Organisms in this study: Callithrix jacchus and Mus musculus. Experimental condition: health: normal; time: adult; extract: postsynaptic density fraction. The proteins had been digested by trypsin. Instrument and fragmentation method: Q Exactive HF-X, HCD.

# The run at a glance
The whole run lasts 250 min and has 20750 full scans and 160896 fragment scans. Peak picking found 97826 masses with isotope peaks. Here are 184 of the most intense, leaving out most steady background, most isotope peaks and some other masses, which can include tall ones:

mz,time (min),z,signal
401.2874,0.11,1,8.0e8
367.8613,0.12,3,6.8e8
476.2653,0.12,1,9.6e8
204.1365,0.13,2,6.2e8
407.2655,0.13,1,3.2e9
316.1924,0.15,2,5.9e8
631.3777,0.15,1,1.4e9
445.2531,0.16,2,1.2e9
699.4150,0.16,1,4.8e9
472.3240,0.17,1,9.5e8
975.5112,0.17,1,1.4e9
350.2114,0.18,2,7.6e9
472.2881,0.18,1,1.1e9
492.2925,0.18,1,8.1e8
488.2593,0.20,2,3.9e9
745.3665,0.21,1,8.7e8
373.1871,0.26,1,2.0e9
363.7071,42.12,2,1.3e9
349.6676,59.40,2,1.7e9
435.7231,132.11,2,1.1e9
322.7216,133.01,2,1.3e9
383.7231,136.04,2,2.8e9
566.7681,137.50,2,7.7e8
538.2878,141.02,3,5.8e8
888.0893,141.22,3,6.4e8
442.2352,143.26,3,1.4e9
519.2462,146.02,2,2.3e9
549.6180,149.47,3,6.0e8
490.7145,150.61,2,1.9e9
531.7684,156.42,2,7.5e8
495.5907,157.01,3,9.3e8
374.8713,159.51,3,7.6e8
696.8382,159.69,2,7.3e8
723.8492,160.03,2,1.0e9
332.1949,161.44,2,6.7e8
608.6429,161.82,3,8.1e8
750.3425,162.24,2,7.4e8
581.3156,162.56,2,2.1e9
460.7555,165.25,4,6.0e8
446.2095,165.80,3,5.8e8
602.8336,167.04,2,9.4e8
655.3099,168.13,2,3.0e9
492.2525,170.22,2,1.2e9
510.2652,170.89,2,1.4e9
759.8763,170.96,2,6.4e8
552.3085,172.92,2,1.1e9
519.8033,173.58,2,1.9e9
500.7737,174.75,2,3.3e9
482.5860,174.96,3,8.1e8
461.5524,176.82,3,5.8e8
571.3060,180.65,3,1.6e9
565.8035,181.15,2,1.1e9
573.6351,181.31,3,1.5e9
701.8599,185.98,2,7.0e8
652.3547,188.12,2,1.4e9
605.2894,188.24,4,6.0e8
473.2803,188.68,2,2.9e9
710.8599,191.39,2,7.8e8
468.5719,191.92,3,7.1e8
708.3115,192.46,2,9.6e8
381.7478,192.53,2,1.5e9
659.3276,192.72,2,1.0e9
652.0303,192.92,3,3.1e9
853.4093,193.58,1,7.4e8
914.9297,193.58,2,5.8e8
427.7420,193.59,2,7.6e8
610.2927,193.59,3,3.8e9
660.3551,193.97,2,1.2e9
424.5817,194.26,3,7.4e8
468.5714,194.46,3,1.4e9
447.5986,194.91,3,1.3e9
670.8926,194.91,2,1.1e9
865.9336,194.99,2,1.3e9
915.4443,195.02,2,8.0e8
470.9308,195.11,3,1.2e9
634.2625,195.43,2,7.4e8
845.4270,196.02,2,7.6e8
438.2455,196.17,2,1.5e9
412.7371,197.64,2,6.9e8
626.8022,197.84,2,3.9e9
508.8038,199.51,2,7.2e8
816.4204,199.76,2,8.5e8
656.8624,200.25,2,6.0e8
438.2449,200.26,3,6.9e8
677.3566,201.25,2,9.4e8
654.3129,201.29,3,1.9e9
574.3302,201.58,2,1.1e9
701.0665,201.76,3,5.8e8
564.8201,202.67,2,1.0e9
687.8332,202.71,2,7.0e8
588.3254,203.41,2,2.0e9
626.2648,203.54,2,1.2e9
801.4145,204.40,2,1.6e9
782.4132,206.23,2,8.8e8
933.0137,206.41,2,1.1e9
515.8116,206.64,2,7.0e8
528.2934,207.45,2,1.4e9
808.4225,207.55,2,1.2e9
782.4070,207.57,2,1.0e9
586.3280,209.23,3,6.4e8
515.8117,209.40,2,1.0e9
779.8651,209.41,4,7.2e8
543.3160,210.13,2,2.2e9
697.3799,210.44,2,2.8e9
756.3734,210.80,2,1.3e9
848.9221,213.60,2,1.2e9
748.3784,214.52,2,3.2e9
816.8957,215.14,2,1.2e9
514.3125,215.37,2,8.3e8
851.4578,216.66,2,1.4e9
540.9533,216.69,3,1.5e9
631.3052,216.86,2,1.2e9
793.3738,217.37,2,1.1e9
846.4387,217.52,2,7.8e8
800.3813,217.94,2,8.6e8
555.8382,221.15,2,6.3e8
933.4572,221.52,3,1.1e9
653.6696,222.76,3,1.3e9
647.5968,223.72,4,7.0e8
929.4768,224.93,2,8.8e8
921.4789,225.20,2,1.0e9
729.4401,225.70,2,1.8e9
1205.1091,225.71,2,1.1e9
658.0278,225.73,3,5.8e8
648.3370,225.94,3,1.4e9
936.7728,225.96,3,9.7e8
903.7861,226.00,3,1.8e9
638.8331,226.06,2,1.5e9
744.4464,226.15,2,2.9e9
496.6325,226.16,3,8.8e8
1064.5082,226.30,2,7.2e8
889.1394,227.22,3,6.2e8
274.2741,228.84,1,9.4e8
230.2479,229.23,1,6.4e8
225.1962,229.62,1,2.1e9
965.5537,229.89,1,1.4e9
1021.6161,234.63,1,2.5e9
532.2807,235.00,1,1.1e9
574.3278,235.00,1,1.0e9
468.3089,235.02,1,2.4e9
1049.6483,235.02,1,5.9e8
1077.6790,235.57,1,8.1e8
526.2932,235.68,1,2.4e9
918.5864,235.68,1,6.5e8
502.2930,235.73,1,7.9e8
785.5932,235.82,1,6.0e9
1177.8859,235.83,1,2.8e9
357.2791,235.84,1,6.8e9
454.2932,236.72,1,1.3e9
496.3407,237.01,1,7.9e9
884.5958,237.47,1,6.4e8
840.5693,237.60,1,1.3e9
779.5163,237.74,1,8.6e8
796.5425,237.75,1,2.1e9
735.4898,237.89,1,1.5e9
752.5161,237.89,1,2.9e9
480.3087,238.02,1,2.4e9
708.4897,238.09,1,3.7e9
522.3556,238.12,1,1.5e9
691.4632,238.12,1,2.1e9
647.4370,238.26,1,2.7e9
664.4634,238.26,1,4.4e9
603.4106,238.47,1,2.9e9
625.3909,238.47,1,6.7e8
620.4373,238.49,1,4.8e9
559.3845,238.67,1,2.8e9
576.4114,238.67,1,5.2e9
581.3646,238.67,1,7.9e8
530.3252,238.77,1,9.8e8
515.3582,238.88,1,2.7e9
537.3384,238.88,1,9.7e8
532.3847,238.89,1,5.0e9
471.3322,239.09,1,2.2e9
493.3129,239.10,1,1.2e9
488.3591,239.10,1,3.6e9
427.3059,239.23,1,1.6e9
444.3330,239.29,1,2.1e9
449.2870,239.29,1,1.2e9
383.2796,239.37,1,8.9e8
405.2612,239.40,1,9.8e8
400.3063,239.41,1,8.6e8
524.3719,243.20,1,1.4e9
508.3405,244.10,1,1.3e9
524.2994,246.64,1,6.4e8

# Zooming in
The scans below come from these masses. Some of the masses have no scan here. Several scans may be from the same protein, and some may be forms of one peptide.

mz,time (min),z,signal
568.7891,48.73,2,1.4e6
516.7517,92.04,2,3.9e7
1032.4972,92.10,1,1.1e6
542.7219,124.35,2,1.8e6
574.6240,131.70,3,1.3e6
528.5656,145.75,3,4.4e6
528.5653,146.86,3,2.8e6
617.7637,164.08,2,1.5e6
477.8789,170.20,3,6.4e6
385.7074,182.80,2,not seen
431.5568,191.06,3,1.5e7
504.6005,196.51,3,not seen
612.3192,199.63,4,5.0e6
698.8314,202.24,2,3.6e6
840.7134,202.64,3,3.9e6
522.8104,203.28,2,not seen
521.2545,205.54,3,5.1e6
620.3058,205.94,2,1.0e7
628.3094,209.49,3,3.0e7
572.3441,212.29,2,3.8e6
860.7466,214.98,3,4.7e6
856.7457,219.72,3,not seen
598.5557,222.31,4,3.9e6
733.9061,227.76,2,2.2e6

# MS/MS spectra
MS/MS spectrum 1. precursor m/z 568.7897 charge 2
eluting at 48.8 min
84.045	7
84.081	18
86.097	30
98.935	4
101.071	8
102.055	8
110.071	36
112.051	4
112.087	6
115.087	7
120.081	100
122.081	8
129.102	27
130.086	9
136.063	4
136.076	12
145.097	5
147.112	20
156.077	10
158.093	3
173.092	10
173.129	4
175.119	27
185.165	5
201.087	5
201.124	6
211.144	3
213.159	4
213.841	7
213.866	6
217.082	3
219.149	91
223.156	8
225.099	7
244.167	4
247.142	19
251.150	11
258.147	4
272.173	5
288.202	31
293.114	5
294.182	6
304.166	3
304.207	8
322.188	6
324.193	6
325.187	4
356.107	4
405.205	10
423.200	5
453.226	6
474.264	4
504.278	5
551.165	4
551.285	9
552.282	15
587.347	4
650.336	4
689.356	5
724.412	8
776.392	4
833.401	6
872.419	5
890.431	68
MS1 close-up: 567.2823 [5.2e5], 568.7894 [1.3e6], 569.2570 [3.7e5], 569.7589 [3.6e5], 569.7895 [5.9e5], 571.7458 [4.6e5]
Peak annotations: 175.119 is y1 +R, 405.205 is y3 +TE, 504.278 is y4 +V, 689.356 is y6 +GQ, 776.392 is y7 +S, 890.431 is y9 +GG, 247.142 is b2 +FV, 304.166 is b3 +G, 833.401 is b9, 158.093 is y1-NH3, 872.419 is y9-H2O, 219.149 is a2, 173.129 is int. VT-CO, 201.124 is int. VT, 84.045 is E-H2O immonium, 101.071 is Q immonium, 102.055 is E immonium, 112.087 is R-NH3 immonium, 120.081 is F immonium
Candidate peptides:
#1 FVGGSGQVTER (high)

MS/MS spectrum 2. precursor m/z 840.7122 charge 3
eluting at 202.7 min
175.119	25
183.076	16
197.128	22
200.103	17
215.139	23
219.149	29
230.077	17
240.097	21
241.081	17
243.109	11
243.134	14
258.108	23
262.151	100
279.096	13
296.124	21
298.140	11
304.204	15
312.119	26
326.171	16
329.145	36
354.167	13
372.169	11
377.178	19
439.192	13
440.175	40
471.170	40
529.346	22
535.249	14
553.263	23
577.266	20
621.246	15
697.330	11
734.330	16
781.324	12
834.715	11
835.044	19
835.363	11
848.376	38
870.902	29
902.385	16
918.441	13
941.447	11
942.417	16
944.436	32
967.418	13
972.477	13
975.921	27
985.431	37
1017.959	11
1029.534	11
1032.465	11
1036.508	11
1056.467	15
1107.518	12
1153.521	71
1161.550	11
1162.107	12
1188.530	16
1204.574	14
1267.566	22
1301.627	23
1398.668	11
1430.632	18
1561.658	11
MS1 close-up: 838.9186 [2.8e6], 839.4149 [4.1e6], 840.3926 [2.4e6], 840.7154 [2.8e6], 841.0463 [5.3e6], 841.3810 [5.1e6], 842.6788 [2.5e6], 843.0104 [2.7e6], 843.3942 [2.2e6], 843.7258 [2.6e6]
Peak annotations: 175.119 is y1 +R, 262.151 is y2 +S, 377.178 is y3 +D, 621.246 is y5 +ED, 734.330 is y6 +I, 848.376 is y7 +N, 985.431 is y8 +H, 1056.467 is y9 +A, 1153.521 is y10 +P, 577.266 is y10++, 1267.566 is y11 +N, 1430.632 is y12 +Y, 1561.658 is y13 +M, 902.385 is y15++ +NQ, 975.921 is y16++ +F, 1032.465 is y17++ +L, 200.103 is b2 +QA, 329.145 is b3 +E, 967.418 is y8-H2O, 183.076 is b2-NH3, 312.119 is b3-NH3, 439.192 is b4-H2O, 440.175 is b4-NH3, 553.263 is b5-NH3, 941.447 is b8-H2O, 834.715 is p-H2O+++, 215.139 is int. IE-CO, 240.097 is int. EQ-H2O, 243.109 is int. NQ, 243.134 is int. IE, 258.108 is int. EQ, 835.044 is p-H2O+++ M+1
Candidate peptides:
#1 QAEQLFNQMYNPAHNIEDDSR (high)

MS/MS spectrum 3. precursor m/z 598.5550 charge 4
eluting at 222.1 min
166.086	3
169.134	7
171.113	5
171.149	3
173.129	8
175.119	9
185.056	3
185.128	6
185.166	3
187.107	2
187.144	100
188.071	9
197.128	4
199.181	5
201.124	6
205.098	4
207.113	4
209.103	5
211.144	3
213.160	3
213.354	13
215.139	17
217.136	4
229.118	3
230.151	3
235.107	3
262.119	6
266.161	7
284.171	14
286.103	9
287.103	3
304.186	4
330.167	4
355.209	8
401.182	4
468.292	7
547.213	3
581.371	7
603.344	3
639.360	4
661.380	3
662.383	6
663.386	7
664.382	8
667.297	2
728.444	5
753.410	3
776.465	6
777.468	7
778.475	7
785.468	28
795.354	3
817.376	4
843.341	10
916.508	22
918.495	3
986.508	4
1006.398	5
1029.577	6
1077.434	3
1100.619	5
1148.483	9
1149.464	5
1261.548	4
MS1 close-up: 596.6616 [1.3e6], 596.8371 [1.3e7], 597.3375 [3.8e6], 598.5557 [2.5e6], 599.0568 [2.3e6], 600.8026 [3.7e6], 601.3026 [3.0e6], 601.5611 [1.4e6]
Peak annotations: 284.171 is y2 +HK, 355.209 is y3 +A, 468.292 is y4 +L, 581.371 is y5 +I, 728.444 is y6 +F, 785.468 is y7 +G, 916.508 is y8 +M, 1029.577 is y9 +I, 1100.619 is y10 +A, 753.410 is y14++, 215.139 is b2 +TL, 330.167 is b3 +D, 266.161 is y2-H2O, 197.128 is b2-H2O, 795.354 is b15-NH3++, 187.144 is a2, 185.128 is int. AI, 201.124 is int. LD-CO, 205.098 is int. GF, 207.113 is int. YA-CO, 209.103 is int. AH, 229.118 is int. LD, 230.151 is int. TK, 235.107 is int. YA, 547.213 is int. PDGNY
Candidate peptides:
#1 TLDDTKPDGNYAAIMGFILAHK (high)

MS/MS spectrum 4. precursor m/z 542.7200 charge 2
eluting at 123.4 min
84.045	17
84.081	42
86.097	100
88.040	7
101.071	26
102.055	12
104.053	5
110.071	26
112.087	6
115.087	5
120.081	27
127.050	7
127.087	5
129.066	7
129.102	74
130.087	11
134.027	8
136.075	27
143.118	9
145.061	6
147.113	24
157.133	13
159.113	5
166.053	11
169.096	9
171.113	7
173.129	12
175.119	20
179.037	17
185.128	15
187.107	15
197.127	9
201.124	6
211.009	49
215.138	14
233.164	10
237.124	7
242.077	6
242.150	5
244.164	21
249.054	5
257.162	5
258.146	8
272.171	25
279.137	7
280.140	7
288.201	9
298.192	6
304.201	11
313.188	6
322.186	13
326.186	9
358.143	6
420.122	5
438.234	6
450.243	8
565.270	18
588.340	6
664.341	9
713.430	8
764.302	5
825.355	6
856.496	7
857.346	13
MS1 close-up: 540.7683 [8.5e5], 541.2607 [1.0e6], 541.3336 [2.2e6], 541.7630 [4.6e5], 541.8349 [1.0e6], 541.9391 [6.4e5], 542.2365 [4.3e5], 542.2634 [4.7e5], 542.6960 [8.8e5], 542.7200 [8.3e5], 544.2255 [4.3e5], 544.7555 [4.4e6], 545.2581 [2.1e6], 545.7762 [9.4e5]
Peak annotations: 175.119 is y1 +R, 322.186 is y2 +F, 450.243 is y3 +Q, 565.270 is y4 +D, 664.341 is y5 +V, 825.355 is y6 +C[+58.0055], 145.061 is b2 +GS, 127.050 is b2-H2O, 242.077 is b3-H2O, 84.045 is Q-NH3 immonium, 88.040 is D immonium, 101.071 is Q immonium, 112.087 is R-NH3 immonium, 120.081 is F immonium
Candidate peptides:
#1 GSDC[+58.0055]VDQFR (fairly high)

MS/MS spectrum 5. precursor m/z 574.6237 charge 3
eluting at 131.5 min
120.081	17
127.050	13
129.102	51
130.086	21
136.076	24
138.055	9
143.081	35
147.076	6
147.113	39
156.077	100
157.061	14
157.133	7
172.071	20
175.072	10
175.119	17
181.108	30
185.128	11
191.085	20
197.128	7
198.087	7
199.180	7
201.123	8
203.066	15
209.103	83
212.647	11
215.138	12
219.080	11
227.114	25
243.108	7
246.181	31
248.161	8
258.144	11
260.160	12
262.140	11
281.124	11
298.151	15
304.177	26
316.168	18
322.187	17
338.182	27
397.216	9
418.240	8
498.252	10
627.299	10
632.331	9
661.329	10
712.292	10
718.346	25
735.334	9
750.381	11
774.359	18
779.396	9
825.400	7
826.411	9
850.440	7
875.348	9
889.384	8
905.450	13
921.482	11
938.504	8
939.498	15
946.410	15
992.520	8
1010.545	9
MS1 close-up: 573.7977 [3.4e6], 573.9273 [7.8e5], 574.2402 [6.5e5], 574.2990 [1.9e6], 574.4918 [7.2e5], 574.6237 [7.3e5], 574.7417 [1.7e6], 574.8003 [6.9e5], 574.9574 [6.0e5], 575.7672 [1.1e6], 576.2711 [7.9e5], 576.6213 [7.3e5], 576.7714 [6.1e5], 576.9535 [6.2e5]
Peak annotations: 175.119 is y1 +R, 418.240 is y4 +GSV, 661.329 is y7 +GAD, 718.346 is y8 +G, 735.334 is b8, 905.450 is b10 +VA
Candidate peptides:
#1 AVHPGGDTVAVGGADGSVR (fairly high)

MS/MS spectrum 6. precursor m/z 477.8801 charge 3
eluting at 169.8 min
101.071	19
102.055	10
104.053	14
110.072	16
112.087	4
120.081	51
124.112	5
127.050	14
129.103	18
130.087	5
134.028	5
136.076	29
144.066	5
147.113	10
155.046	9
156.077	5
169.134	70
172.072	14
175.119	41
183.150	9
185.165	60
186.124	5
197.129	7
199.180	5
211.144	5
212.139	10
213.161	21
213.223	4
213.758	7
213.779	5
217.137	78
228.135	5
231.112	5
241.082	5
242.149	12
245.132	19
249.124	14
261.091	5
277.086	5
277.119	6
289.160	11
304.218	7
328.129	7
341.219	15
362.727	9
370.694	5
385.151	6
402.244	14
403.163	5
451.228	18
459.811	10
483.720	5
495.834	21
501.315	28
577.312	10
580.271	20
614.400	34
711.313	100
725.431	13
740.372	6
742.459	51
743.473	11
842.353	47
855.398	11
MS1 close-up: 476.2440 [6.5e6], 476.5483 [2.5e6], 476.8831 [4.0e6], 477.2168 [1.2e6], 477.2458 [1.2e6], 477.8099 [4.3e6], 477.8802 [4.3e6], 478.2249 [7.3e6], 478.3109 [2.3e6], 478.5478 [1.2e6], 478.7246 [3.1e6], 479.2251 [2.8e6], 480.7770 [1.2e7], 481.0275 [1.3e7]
Peak annotations: 175.119 is y1 +R, 577.312 is y4 +C[+58.0055]LK, 289.160 is y4++, 740.372 is y5 +Y, 370.694 is y5++, 855.398 is y6 +D, 172.072 is b2 +GN, 483.720 is y7-H2O++, 155.046 is b2-NH3, 102.055 is E immonium, 112.087 is R-NH3 immonium, 120.081 is F immonium, 136.076 is Y immonium
Candidate peptides:
#1 GNEFEDYC[+58.0055]LKR (high)
Likely also present: VIQIVINR, charge 2, m/z 477.81; its peaks: 213.161 is b2, 341.219 is b3, 402.244 is y3, 501.315 is y4, 614.400 is y5, 742.459 is y6

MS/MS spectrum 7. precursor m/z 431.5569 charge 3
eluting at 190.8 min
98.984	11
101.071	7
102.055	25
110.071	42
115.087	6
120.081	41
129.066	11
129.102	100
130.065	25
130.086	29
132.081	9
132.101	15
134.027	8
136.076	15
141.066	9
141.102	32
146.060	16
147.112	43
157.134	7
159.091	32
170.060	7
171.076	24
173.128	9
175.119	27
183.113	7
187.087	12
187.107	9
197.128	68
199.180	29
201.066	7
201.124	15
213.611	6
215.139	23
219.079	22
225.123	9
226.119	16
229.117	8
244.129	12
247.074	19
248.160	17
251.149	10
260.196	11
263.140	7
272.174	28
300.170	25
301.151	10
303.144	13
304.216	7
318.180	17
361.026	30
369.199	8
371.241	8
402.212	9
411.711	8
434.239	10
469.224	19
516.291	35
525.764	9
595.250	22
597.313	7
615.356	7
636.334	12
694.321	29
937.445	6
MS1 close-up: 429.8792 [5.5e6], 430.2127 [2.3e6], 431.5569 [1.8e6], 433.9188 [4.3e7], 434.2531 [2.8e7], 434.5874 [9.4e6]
Peak annotations: 147.112 is y1 +K, 248.160 is y2 +T, 434.239 is y3 +W, 595.250 is y4 +C[+58.0055], 694.321 is y5 +V, 411.711 is y6++ +K, 937.445 is y7 +D, 469.224 is y7++, 525.764 is y8++ +L, 300.170 is b5++, 129.102 is y1-H2O, 130.086 is y1-NH3, 225.123 is b2-H2O, 102.055 is a1, 215.139 is a2, 159.091 is W immonium
Candidate peptides:
#1 ELLDKVC[+58.0055]WTK (high)

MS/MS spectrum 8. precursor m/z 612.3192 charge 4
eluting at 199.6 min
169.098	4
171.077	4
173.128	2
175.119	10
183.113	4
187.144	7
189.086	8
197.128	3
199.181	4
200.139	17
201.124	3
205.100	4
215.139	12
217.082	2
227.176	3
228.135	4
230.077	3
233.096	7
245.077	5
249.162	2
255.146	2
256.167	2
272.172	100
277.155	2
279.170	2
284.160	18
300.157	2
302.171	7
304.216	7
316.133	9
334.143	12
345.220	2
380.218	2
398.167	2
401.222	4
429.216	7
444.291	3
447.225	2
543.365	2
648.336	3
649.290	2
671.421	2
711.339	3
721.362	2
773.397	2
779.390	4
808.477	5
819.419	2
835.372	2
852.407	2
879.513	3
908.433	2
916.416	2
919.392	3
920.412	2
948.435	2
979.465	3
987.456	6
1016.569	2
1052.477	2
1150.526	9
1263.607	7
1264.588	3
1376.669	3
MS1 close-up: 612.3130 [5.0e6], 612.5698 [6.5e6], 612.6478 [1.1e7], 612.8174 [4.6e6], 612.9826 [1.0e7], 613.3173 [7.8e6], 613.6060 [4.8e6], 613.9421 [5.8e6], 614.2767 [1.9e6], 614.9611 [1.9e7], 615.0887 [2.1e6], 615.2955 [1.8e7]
Peak annotations: 175.119 is y1 +R, 345.220 is y3 +VA, 444.291 is y4 +V, 543.365 is y5 +V, 671.421 is y6 +Q, 808.477 is y7 +H, 879.513 is y8 +A, 1016.569 is y9 +H, 819.419 is y14++, 228.135 is b2 +NI, 721.362 is b7-NH3, 200.139 is a2
Candidate peptides:
#1 NIDNPALADIYTEHAHQVVVAR (fairly high)

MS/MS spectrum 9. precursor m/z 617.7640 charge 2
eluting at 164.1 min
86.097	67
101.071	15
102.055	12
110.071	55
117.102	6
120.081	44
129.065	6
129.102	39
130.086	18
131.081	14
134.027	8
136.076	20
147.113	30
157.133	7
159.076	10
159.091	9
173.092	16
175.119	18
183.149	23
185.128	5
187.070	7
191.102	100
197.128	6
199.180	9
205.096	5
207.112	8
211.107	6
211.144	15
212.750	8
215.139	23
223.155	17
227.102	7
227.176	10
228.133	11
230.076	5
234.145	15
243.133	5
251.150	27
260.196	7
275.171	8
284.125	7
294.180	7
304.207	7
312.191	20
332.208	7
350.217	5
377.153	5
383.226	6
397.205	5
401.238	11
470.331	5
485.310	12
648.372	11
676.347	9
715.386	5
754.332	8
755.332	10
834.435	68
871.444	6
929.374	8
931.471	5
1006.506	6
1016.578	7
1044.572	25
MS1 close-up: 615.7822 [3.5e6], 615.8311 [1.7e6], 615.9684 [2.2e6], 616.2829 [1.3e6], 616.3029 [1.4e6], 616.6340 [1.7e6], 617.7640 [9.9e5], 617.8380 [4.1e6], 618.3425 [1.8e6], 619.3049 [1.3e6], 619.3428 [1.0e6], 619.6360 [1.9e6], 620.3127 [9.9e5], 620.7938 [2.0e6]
Peak annotations: 147.113 is y1 +K, 234.145 is y2 +S, 397.205 is y3 +Y, 929.374 is y7, 159.076 is b2 +SA, 129.102 is y1-H2O, 130.086 is y1-NH3, 131.081 is a2, 110.071 is H immonium, 120.081 is F immonium, 136.076 is Y immonium
Candidate peptides:
#1 SAFSC[+58.0055]FHYSK (high)

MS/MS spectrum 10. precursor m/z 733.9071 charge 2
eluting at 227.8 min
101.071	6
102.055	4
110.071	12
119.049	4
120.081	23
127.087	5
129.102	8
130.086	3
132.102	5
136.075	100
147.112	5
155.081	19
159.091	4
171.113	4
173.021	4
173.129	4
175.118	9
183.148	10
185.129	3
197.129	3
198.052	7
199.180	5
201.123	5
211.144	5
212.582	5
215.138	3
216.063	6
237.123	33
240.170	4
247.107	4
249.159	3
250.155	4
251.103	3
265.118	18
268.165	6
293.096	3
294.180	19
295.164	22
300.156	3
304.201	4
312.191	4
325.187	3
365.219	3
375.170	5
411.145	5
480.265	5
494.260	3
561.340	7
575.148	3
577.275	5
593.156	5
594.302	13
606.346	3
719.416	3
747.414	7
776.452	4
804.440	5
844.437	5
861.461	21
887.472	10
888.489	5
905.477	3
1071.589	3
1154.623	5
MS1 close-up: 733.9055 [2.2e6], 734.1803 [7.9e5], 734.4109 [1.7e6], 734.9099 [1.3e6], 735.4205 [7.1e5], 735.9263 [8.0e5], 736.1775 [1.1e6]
Peak annotations: 132.102 is y1 +L, 295.164 is y2 +Y, 606.346 is y5 +PIT, 155.081 is b2 +GP, 268.165 is b3 +L, 365.219 is b4 +P, 561.340 is b6 +PV, 747.414 is b7 +W, 861.461 is b8 +N, 1071.589 is b10 +PI, 250.155 is b3-H2O, 844.437 is b8-NH3, 1154.623 is b11-H2O, 127.087 is a2, 240.170 is a3, 183.148 is int. PL-CO, 197.129 is int. PV, 211.144 is int. PL, 215.138 is int. IT, 237.123 is int. TY-CO, 247.107 is int. TY-H2O, 265.118 is int. TY, 294.180 is int. PPV, 312.191 is int. PIT, 325.187 is int. NPI, 594.302 is int. PPVWN, 136.075 is Y immonium, 159.091 is W immonium
Candidate peptides:
#1 GPLPPVWNPITYL (high)

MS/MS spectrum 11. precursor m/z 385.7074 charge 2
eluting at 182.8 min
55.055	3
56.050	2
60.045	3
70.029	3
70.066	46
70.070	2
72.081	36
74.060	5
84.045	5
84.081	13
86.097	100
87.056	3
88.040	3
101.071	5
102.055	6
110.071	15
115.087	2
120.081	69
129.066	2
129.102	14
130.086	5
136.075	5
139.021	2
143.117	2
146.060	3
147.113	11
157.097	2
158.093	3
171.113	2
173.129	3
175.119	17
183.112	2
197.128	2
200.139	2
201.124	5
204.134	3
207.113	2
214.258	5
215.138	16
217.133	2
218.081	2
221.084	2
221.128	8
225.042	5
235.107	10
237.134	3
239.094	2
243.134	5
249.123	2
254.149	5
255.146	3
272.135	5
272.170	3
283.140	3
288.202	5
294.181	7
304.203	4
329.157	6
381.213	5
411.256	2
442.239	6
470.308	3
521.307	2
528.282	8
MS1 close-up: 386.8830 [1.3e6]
Peak annotations: -
Candidate peptides: not identified

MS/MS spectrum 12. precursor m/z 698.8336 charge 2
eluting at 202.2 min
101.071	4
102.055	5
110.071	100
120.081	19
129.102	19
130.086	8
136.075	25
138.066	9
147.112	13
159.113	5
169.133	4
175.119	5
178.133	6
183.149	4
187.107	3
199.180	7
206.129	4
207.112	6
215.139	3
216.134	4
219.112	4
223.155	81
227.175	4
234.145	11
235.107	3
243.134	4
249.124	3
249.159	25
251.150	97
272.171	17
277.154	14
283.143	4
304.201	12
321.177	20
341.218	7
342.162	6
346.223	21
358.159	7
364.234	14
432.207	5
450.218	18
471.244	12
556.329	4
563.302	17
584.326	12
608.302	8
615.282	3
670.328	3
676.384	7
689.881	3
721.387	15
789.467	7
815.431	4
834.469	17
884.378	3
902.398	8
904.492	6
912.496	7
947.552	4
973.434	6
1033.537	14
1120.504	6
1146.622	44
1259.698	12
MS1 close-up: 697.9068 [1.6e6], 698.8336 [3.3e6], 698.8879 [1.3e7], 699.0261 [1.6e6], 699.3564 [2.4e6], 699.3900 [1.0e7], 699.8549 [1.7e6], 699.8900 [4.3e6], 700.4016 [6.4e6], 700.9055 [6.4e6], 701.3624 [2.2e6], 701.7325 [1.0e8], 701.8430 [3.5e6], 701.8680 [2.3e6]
Peak annotations: 615.282 is y5, 902.398 is y8 +GTE, 973.434 is y9 +A, 1120.504 is y10 +F, 277.154 is b2 +IY, 249.159 is a2, 102.055 is E immonium, 110.071 is H immonium, 120.081 is F immonium, 136.075 is Y immonium
Candidate peptides:
#1 IYFAGTETATHW (medium)

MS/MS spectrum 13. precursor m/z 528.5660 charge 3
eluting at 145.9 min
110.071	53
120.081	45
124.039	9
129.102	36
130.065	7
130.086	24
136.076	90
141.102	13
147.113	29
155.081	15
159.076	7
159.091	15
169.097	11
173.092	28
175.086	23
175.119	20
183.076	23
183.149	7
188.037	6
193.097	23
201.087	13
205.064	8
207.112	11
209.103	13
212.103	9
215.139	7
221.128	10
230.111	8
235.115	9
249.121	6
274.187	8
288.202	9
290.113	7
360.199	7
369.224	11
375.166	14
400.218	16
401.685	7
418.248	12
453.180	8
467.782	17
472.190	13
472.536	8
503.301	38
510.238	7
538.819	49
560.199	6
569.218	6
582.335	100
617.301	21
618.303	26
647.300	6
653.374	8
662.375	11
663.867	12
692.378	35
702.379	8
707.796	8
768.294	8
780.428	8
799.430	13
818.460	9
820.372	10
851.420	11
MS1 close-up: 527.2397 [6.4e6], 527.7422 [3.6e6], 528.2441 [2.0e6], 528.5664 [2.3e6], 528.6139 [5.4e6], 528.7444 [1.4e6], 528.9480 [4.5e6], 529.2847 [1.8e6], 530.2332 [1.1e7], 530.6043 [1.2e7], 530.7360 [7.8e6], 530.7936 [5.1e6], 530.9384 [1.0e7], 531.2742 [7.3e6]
Peak annotations: 147.113 is y1 +K, 510.238 is y4 +MTM, 647.300 is y5 +H, 707.796 is y11++, 169.097 is b2 +AP, 129.102 is y1-H2O, 130.086 is y1-NH3, 141.102 is a2, 110.071 is H immonium, 159.091 is W immonium
Candidate peptides:
#1 APHAEEWDHMTMK at M+1 (low)

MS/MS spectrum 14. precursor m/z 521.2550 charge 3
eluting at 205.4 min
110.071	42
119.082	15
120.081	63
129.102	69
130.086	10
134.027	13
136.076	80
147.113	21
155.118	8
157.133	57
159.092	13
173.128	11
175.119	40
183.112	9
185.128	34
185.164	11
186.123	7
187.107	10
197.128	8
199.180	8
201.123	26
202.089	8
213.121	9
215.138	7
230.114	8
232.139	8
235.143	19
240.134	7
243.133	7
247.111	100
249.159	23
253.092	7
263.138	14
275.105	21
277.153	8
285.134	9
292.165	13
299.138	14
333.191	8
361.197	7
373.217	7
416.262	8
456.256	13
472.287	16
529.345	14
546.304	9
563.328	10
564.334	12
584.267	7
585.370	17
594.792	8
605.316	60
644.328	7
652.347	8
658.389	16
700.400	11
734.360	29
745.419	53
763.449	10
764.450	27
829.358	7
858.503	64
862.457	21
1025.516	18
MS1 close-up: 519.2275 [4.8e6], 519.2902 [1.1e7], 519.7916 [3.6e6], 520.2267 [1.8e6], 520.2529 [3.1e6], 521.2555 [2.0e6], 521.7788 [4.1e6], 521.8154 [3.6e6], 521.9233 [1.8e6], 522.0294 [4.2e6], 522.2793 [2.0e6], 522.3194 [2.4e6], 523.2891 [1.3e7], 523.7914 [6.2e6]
Peak annotations: 175.119 is y1 +R, 361.197 is y2 +W, 605.316 is y4 +PF, 734.360 is y5 +E, 862.457 is y6 +K, 1025.516 is y7 +Y, 594.792 is y8++ +Y, 644.328 is y9++ +V, 275.105 is b2 +C[+58.0055]I, 134.027 is a1, 247.111 is a2, 584.267 is int. YYKE, 120.081 is F immonium, 136.076 is Y immonium, 159.092 is W immonium
Candidate peptides:
#1 C[+58.0055]IVYYKEPFWR (high)
Likely also present: AILSELLQR, charge 2, m/z 521.82; its peaks: 185.128 is b2, 416.262 is y3, 529.345 is y4, 658.389 is y5, 745.419 is y6, 858.503 is y7

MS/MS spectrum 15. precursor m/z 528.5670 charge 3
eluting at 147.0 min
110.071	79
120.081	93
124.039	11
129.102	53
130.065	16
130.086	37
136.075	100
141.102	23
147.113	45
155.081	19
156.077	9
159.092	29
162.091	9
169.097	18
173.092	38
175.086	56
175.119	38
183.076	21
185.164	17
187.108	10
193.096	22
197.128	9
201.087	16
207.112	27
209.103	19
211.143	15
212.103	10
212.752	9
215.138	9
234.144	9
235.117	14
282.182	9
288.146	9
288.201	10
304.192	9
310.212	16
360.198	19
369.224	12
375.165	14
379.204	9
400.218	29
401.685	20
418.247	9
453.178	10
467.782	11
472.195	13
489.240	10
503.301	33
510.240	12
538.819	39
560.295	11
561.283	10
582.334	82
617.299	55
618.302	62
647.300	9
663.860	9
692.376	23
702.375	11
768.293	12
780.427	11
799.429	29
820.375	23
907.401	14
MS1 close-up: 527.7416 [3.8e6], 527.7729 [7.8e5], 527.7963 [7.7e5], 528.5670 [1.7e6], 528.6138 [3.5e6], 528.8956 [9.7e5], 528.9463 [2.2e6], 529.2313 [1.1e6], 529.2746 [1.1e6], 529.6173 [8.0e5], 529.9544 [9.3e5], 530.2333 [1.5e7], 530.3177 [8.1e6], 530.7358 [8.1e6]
Peak annotations: 147.113 is y1 +K, 379.204 is y3 +TM, 510.240 is y4 +M, 647.300 is y5 +H, 169.097 is b2 +AP, 129.102 is y1-H2O, 130.086 is y1-NH3, 288.146 is b3-H2O, 141.102 is a2, 110.071 is H immonium, 159.092 is W immonium
Candidate peptides:
#1 APHAEEWDHMTMK at M+1 (medium)

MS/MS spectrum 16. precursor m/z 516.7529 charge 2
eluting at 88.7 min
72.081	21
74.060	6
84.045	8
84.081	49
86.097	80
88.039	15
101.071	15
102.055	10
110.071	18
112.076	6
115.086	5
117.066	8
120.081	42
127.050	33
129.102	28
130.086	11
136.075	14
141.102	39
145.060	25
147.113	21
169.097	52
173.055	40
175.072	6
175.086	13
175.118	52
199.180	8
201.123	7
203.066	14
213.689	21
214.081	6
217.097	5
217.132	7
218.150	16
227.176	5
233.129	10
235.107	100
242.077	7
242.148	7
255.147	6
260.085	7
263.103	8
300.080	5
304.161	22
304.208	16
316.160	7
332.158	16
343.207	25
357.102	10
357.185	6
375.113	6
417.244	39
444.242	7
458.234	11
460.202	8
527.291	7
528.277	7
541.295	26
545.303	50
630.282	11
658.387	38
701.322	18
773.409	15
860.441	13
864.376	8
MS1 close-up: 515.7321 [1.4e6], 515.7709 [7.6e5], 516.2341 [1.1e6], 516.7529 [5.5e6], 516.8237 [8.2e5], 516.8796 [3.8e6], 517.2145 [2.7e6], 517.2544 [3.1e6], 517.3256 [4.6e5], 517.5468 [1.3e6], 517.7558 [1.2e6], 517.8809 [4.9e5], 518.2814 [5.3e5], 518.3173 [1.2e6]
Peak annotations: 175.118 is y1 +R, 304.161 is y2 +E, 458.234 is y4 +GP, 773.409 is y7 +TTL, 145.060 is b2 +SG, 260.085 is b3 +D, 127.050 is b2-H2O, 242.077 is b3-H2O, 117.066 is a2, 74.060 is T immonium, 84.045 is E-H2O immonium, 86.097 is L/I immonium, 88.039 is D immonium, 102.055 is E immonium
Candidate peptides:
#1 SGDTTLGPER (fairly high)

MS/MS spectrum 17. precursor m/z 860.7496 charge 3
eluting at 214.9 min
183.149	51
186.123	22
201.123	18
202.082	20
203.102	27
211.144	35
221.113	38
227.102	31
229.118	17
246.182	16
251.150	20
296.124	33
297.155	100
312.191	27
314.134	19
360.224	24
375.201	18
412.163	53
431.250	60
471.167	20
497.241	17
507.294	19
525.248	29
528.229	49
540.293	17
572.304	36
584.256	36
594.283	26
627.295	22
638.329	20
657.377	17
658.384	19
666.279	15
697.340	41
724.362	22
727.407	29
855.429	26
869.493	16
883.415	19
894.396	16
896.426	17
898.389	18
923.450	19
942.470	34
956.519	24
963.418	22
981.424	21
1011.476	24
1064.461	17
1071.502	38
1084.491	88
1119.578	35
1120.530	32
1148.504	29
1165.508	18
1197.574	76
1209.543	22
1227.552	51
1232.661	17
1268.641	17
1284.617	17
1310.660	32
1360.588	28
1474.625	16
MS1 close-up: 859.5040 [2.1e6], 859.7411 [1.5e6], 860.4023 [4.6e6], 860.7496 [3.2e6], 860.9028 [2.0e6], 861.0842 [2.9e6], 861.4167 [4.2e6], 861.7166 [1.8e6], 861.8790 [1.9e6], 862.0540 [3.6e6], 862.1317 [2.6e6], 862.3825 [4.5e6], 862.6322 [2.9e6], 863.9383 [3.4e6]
Peak annotations: 221.113 is y2 +TT, 431.250 is y4 +PI, 211.144 is b2 +IP, 584.256 is b5 +EDE, 697.340 is b6 +I, 883.415 is b7 +W, 1011.476 is b8 +Q, 1227.552 is b10 +SE, 203.102 is y2-H2O, 1209.543 is b10-H2O, 183.149 is a2, 312.191 is a3, 855.429 is a7, 296.124 is int. SEP-H2O, 297.155 is int. PAQ, 314.134 is int. SEP, 507.294 is int. PAQPI, 528.229 is int. PESVD, 627.295 is int. PESVDV
Candidate peptides:
#1 IPEDEIWQSEPESVDVPAQPITT (fairly high)

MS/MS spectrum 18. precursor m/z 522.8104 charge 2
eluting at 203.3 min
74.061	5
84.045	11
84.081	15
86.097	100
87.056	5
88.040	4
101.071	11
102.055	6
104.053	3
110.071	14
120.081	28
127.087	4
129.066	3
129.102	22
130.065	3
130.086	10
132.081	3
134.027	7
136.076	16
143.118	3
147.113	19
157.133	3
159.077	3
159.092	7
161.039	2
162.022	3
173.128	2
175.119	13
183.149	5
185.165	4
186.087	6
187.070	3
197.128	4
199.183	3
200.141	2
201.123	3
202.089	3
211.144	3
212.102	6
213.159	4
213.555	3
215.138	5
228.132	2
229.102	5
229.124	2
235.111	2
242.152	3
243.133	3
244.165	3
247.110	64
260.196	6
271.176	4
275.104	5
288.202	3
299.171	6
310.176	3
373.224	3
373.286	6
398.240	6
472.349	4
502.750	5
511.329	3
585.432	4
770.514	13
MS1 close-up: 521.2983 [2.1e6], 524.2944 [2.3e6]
Peak annotations: 147.113 is y1 +K, 260.196 is y2 +L, 472.349 is y4 +VL, 585.432 is y5 +I, 770.514 is y7 +GQ, 275.104 is b2 +C[+58.0055]I, 129.102 is y1-H2O, 130.086 is y1-NH3, 134.027 is a1, 247.110 is a2, 185.165 is int. IV-CO, 186.087 is int. GQ, 213.159 is int. IV, 242.152 is int. QI, 299.171 is int. IGQ, 398.240 is int. GQIV, 84.045 is Q-NH3 immonium, 84.081 is K-NH3 immonium, 86.097 is L/I immonium, 101.071 is Q immonium
Candidate peptides:
#1 C[+58.0055]IGQIVLLK (fairly high)

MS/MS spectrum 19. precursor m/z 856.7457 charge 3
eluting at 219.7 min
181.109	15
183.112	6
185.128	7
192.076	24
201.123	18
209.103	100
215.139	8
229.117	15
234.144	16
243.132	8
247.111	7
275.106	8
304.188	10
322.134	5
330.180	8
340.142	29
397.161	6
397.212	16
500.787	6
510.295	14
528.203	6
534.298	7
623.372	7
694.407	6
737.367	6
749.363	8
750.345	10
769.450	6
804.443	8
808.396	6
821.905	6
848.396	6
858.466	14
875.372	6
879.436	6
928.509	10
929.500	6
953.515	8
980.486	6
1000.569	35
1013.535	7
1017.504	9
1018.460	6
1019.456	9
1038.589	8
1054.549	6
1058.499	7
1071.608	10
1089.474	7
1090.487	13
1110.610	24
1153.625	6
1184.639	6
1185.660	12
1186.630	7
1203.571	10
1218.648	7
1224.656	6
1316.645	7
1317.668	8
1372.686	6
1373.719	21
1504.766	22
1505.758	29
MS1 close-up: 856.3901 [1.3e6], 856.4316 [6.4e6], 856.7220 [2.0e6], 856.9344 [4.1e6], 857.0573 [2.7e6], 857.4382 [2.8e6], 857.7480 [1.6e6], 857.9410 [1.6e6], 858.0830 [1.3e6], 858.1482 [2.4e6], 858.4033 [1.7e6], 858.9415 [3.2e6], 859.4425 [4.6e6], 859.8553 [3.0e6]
Peak annotations: 737.367 is y7, 808.396 is y8 +A, 879.436 is y9 +A, 980.486 is y10 +T, 275.106 is b2 +LC[+58.0055], 1089.474 is b20++, 247.111 is a2
Candidate peptides:
#1 LC[+58.0055]YVALDFKQEM[+15.9949]ATAASSSSLEK at M+2 (medium)

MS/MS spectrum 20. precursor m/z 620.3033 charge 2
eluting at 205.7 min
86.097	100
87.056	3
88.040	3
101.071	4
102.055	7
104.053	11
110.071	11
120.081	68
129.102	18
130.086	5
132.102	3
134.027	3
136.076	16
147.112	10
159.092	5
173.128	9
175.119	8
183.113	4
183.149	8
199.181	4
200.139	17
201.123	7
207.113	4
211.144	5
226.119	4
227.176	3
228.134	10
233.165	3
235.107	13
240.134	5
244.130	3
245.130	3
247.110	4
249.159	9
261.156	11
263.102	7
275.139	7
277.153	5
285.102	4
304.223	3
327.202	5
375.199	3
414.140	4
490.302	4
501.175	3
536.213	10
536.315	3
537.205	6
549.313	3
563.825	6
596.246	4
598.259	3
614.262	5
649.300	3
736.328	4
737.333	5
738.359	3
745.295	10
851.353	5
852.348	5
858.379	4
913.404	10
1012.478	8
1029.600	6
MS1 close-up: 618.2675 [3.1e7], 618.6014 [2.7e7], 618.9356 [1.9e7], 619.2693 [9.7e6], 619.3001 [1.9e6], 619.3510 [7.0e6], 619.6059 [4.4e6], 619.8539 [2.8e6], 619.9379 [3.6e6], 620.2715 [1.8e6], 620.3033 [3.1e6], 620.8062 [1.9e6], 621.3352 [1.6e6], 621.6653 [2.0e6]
Peak annotations: 175.119 is y1 +R, 536.315 is y4 +LFT, 913.404 is y7 +C[+58.0055]TD, 1012.478 is y8 +V, 228.134 is b2 +NL, 327.202 is b3 +V, 87.056 is a1, 200.139 is a2, 86.097 is L/I immonium, 88.040 is D immonium, 120.081 is F immonium
Candidate peptides:
#1 NLVC[+58.0055]TDLFTR (fairly high)
Likely also present: MHESLM[+15.9949]LFDSIC[+58.0055]NNK, charge 3, m/z 619.27; its peaks: 147.112 is y1, 261.156 is y2, 375.199 is y3, 536.213 is y4, 649.300 is y5, 736.328 is y6, 745.295 is b6, 851.353 is y7, 858.379 is b7

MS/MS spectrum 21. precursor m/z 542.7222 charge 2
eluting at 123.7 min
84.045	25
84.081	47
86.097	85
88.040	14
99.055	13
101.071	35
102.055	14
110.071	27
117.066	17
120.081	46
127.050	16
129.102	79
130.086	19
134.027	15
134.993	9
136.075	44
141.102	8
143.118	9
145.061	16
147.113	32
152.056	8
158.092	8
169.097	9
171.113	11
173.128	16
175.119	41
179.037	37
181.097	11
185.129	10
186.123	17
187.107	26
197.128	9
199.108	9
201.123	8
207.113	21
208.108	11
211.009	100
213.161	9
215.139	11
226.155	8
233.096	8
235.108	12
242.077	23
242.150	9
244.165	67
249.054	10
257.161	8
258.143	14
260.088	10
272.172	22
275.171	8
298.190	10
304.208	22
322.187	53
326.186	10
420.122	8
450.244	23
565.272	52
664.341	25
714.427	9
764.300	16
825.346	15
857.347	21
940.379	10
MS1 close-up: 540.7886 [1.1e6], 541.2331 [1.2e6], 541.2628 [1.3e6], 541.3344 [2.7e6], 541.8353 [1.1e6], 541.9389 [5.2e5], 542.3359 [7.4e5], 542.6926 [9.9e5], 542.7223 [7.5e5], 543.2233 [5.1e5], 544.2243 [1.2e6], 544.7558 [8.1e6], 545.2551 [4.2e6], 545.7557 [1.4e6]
Same precursor as scan 4 and at about the same time. The peaks in common include scan 4's b2, y1, y2, y3, y4 and y5.
Peak annotations: 175.119 is y1 +R, 322.187 is y2 +F, 450.244 is y3 +Q, 565.272 is y4 +D, 664.341 is y5 +V, 940.379 is y7 +DC[+58.0055], 145.061 is b2 +GS, 260.088 is b3 +D, 158.092 is y1-NH3, 127.050 is b2-H2O, 242.077 is b3-H2O, 117.066 is a2, 84.045 is Q-NH3 immonium, 88.040 is D immonium, 101.071 is Q immonium, 120.081 is F immonium
Candidate peptides:
#1 GSDC[+58.0055]VDQFR (high)

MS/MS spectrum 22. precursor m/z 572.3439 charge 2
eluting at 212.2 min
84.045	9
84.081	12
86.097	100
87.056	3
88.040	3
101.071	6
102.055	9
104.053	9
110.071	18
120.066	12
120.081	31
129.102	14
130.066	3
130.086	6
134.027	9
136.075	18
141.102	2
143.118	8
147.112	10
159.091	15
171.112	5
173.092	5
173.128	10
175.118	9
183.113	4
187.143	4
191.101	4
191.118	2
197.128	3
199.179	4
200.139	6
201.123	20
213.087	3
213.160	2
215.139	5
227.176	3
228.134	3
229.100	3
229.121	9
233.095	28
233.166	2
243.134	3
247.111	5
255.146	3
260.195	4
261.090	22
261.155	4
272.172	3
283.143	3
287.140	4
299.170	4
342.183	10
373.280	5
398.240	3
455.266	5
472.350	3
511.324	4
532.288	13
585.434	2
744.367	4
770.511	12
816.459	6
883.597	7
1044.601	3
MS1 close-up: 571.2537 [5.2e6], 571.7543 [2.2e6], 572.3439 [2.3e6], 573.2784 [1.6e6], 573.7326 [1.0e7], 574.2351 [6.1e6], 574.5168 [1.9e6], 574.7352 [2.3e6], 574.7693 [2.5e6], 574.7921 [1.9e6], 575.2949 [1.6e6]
Compared with scan 18, this peptide measures about 99.07 Da heavier. Shared peaks include scan 18's y1, y2, y4, y5 and y7.
Peak annotations: 147.112 is y1 +K, 260.195 is y2 +L, 373.280 is y3 +L, 472.350 is y4 +V, 585.434 is y5 +I, 770.511 is y7 +GQ, 883.597 is y8 +I, 1044.601 is y9 +C[+58.0055], 261.090 is b2 +VC[+58.0055], 129.102 is y1-H2O, 130.086 is y1-NH3, 233.095 is a2, 299.170 is int. IGQ, 398.240 is int. GQIV, 84.045 is Q-NH3 immonium, 84.081 is K-NH3 immonium, 86.097 is L/I immonium, 101.071 is Q immonium
Candidate peptides:
#1 VC[+58.0055]IGQIVLLK (high)

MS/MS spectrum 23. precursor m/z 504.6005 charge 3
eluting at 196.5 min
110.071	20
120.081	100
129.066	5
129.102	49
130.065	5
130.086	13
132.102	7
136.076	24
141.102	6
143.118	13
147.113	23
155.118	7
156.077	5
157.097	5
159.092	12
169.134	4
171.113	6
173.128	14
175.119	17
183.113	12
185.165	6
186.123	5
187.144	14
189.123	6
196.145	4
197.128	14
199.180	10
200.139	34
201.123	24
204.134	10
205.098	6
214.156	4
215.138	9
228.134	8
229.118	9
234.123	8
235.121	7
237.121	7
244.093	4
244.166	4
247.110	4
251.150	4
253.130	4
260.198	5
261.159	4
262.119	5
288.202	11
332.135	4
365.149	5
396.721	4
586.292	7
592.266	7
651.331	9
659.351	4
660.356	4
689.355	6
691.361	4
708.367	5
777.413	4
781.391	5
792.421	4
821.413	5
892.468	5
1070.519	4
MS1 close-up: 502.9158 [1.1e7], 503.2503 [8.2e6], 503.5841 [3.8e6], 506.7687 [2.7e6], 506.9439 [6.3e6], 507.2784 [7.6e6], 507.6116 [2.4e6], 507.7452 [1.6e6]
Peak annotations: 147.113 is y1 +K, 260.198 is y2 +L, 261.159 is y4++ +FN, 792.421 is y6 +DR, 396.721 is y6++, 1070.519 is y8 +YD, 586.292 is y9++ +T, 228.134 is b2 +NL, 129.102 is y1-H2O, 130.086 is y1-NH3, 200.139 is a2, 120.081 is F immonium, 136.076 is Y immonium
Candidate peptides:
#1 NLITYDDRFNLK (fairly high)

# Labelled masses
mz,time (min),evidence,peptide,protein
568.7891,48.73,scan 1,FVGGSGQVTER,MAOB
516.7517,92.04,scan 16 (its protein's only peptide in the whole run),SGDTTLGPER,FILIP1 (rests on one peptide)
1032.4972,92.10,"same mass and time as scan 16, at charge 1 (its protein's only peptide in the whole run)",SGDTTLGPER,FILIP1 (rests on one peptide)
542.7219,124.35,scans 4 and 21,GSDC[+58.0055]VDQFR,CHCHD4
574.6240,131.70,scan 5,AVHPGGDTVAVGGADGSVR,WDR1
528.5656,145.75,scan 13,APHAEEWDHMTMK at M+1 (uncertain),"MAOB, if the peptide is right"
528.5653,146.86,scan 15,APHAEEWDHMTMK at M+1 (uncertain),"MAOB, if the peptide is right"
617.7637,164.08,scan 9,SAFSC[+58.0055]FHYSK,CHCHD4
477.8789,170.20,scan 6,GNEFEDYC[+58.0055]LKR,DDX6
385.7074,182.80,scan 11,unknown,-
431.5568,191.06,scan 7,ELLDKVC[+58.0055]WTK,MAOB
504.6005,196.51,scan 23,NLITYDDRFNLK,DDX6
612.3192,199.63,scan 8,NIDNPALADIYTEHAHQVVVAR,WDR1
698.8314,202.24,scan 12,IYFAGTETATHW (uncertain),"MAOB, if the peptide is right"
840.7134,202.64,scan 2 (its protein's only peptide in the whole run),QAEQLFNQMYNPAHNIEDDSR,Erc2 (rests on one peptide)
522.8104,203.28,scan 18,C[+58.0055]IGQIVLLK,WDR1
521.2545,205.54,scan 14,C[+58.0055]IVYYKEPFWR,MAOB
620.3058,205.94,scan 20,NLVC[+58.0055]TDLFTR,DDX6
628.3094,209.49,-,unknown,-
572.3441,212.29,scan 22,VC[+58.0055]IGQIVLLK,WDR1
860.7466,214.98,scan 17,IPEDEIWQSEPESVDVPAQPITT,MAOB
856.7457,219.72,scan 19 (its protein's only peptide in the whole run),LC[+58.0055]YVALDFKQEM[+15.9949]ATAASSSSLEK at M+2 (uncertain),"Uncharacterized protein (A0A2R8MY90), if the peptide is right (rests on one peptide)"
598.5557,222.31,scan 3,TLDDTKPDGNYAAIMGFILAHK,MAOB
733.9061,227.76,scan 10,GPLPPVWNPITYL,MAOB

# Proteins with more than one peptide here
- Scans 1, 3, 7, 10, 14 and 17: 6 peptides of Amine oxidase (MAOB, F7IRJ7). These scans cover residues 101-113, 150-159, 210-220, 297-307, 327-348 and 457-479 of its 520 residues. Scans 12, 13 and 15 may belong here too.
- Scans 4, 9 and 21: 2 peptides of Mitochondrial intermembrane space import and assembly protein 40 (CHCHD4, U3EA41). These scans cover residues 70-79 and 84-92 of its 142 residues.
- Scans 5, 8, 18 and 22: 4 peptides of WD repeat-containing protein 1 (WDR1, A0A2R8PB92). These scans cover residues 44-65, 424-433 and 452-470 of its 649 residues.
- Scans 6, 20 and 23: 3 peptides of Probable ATP-dependent RNA helicase DDX6 (DDX6, F7A1X2). These scans cover residues 95-105, 387-396 and 436-447 of its 483 residues.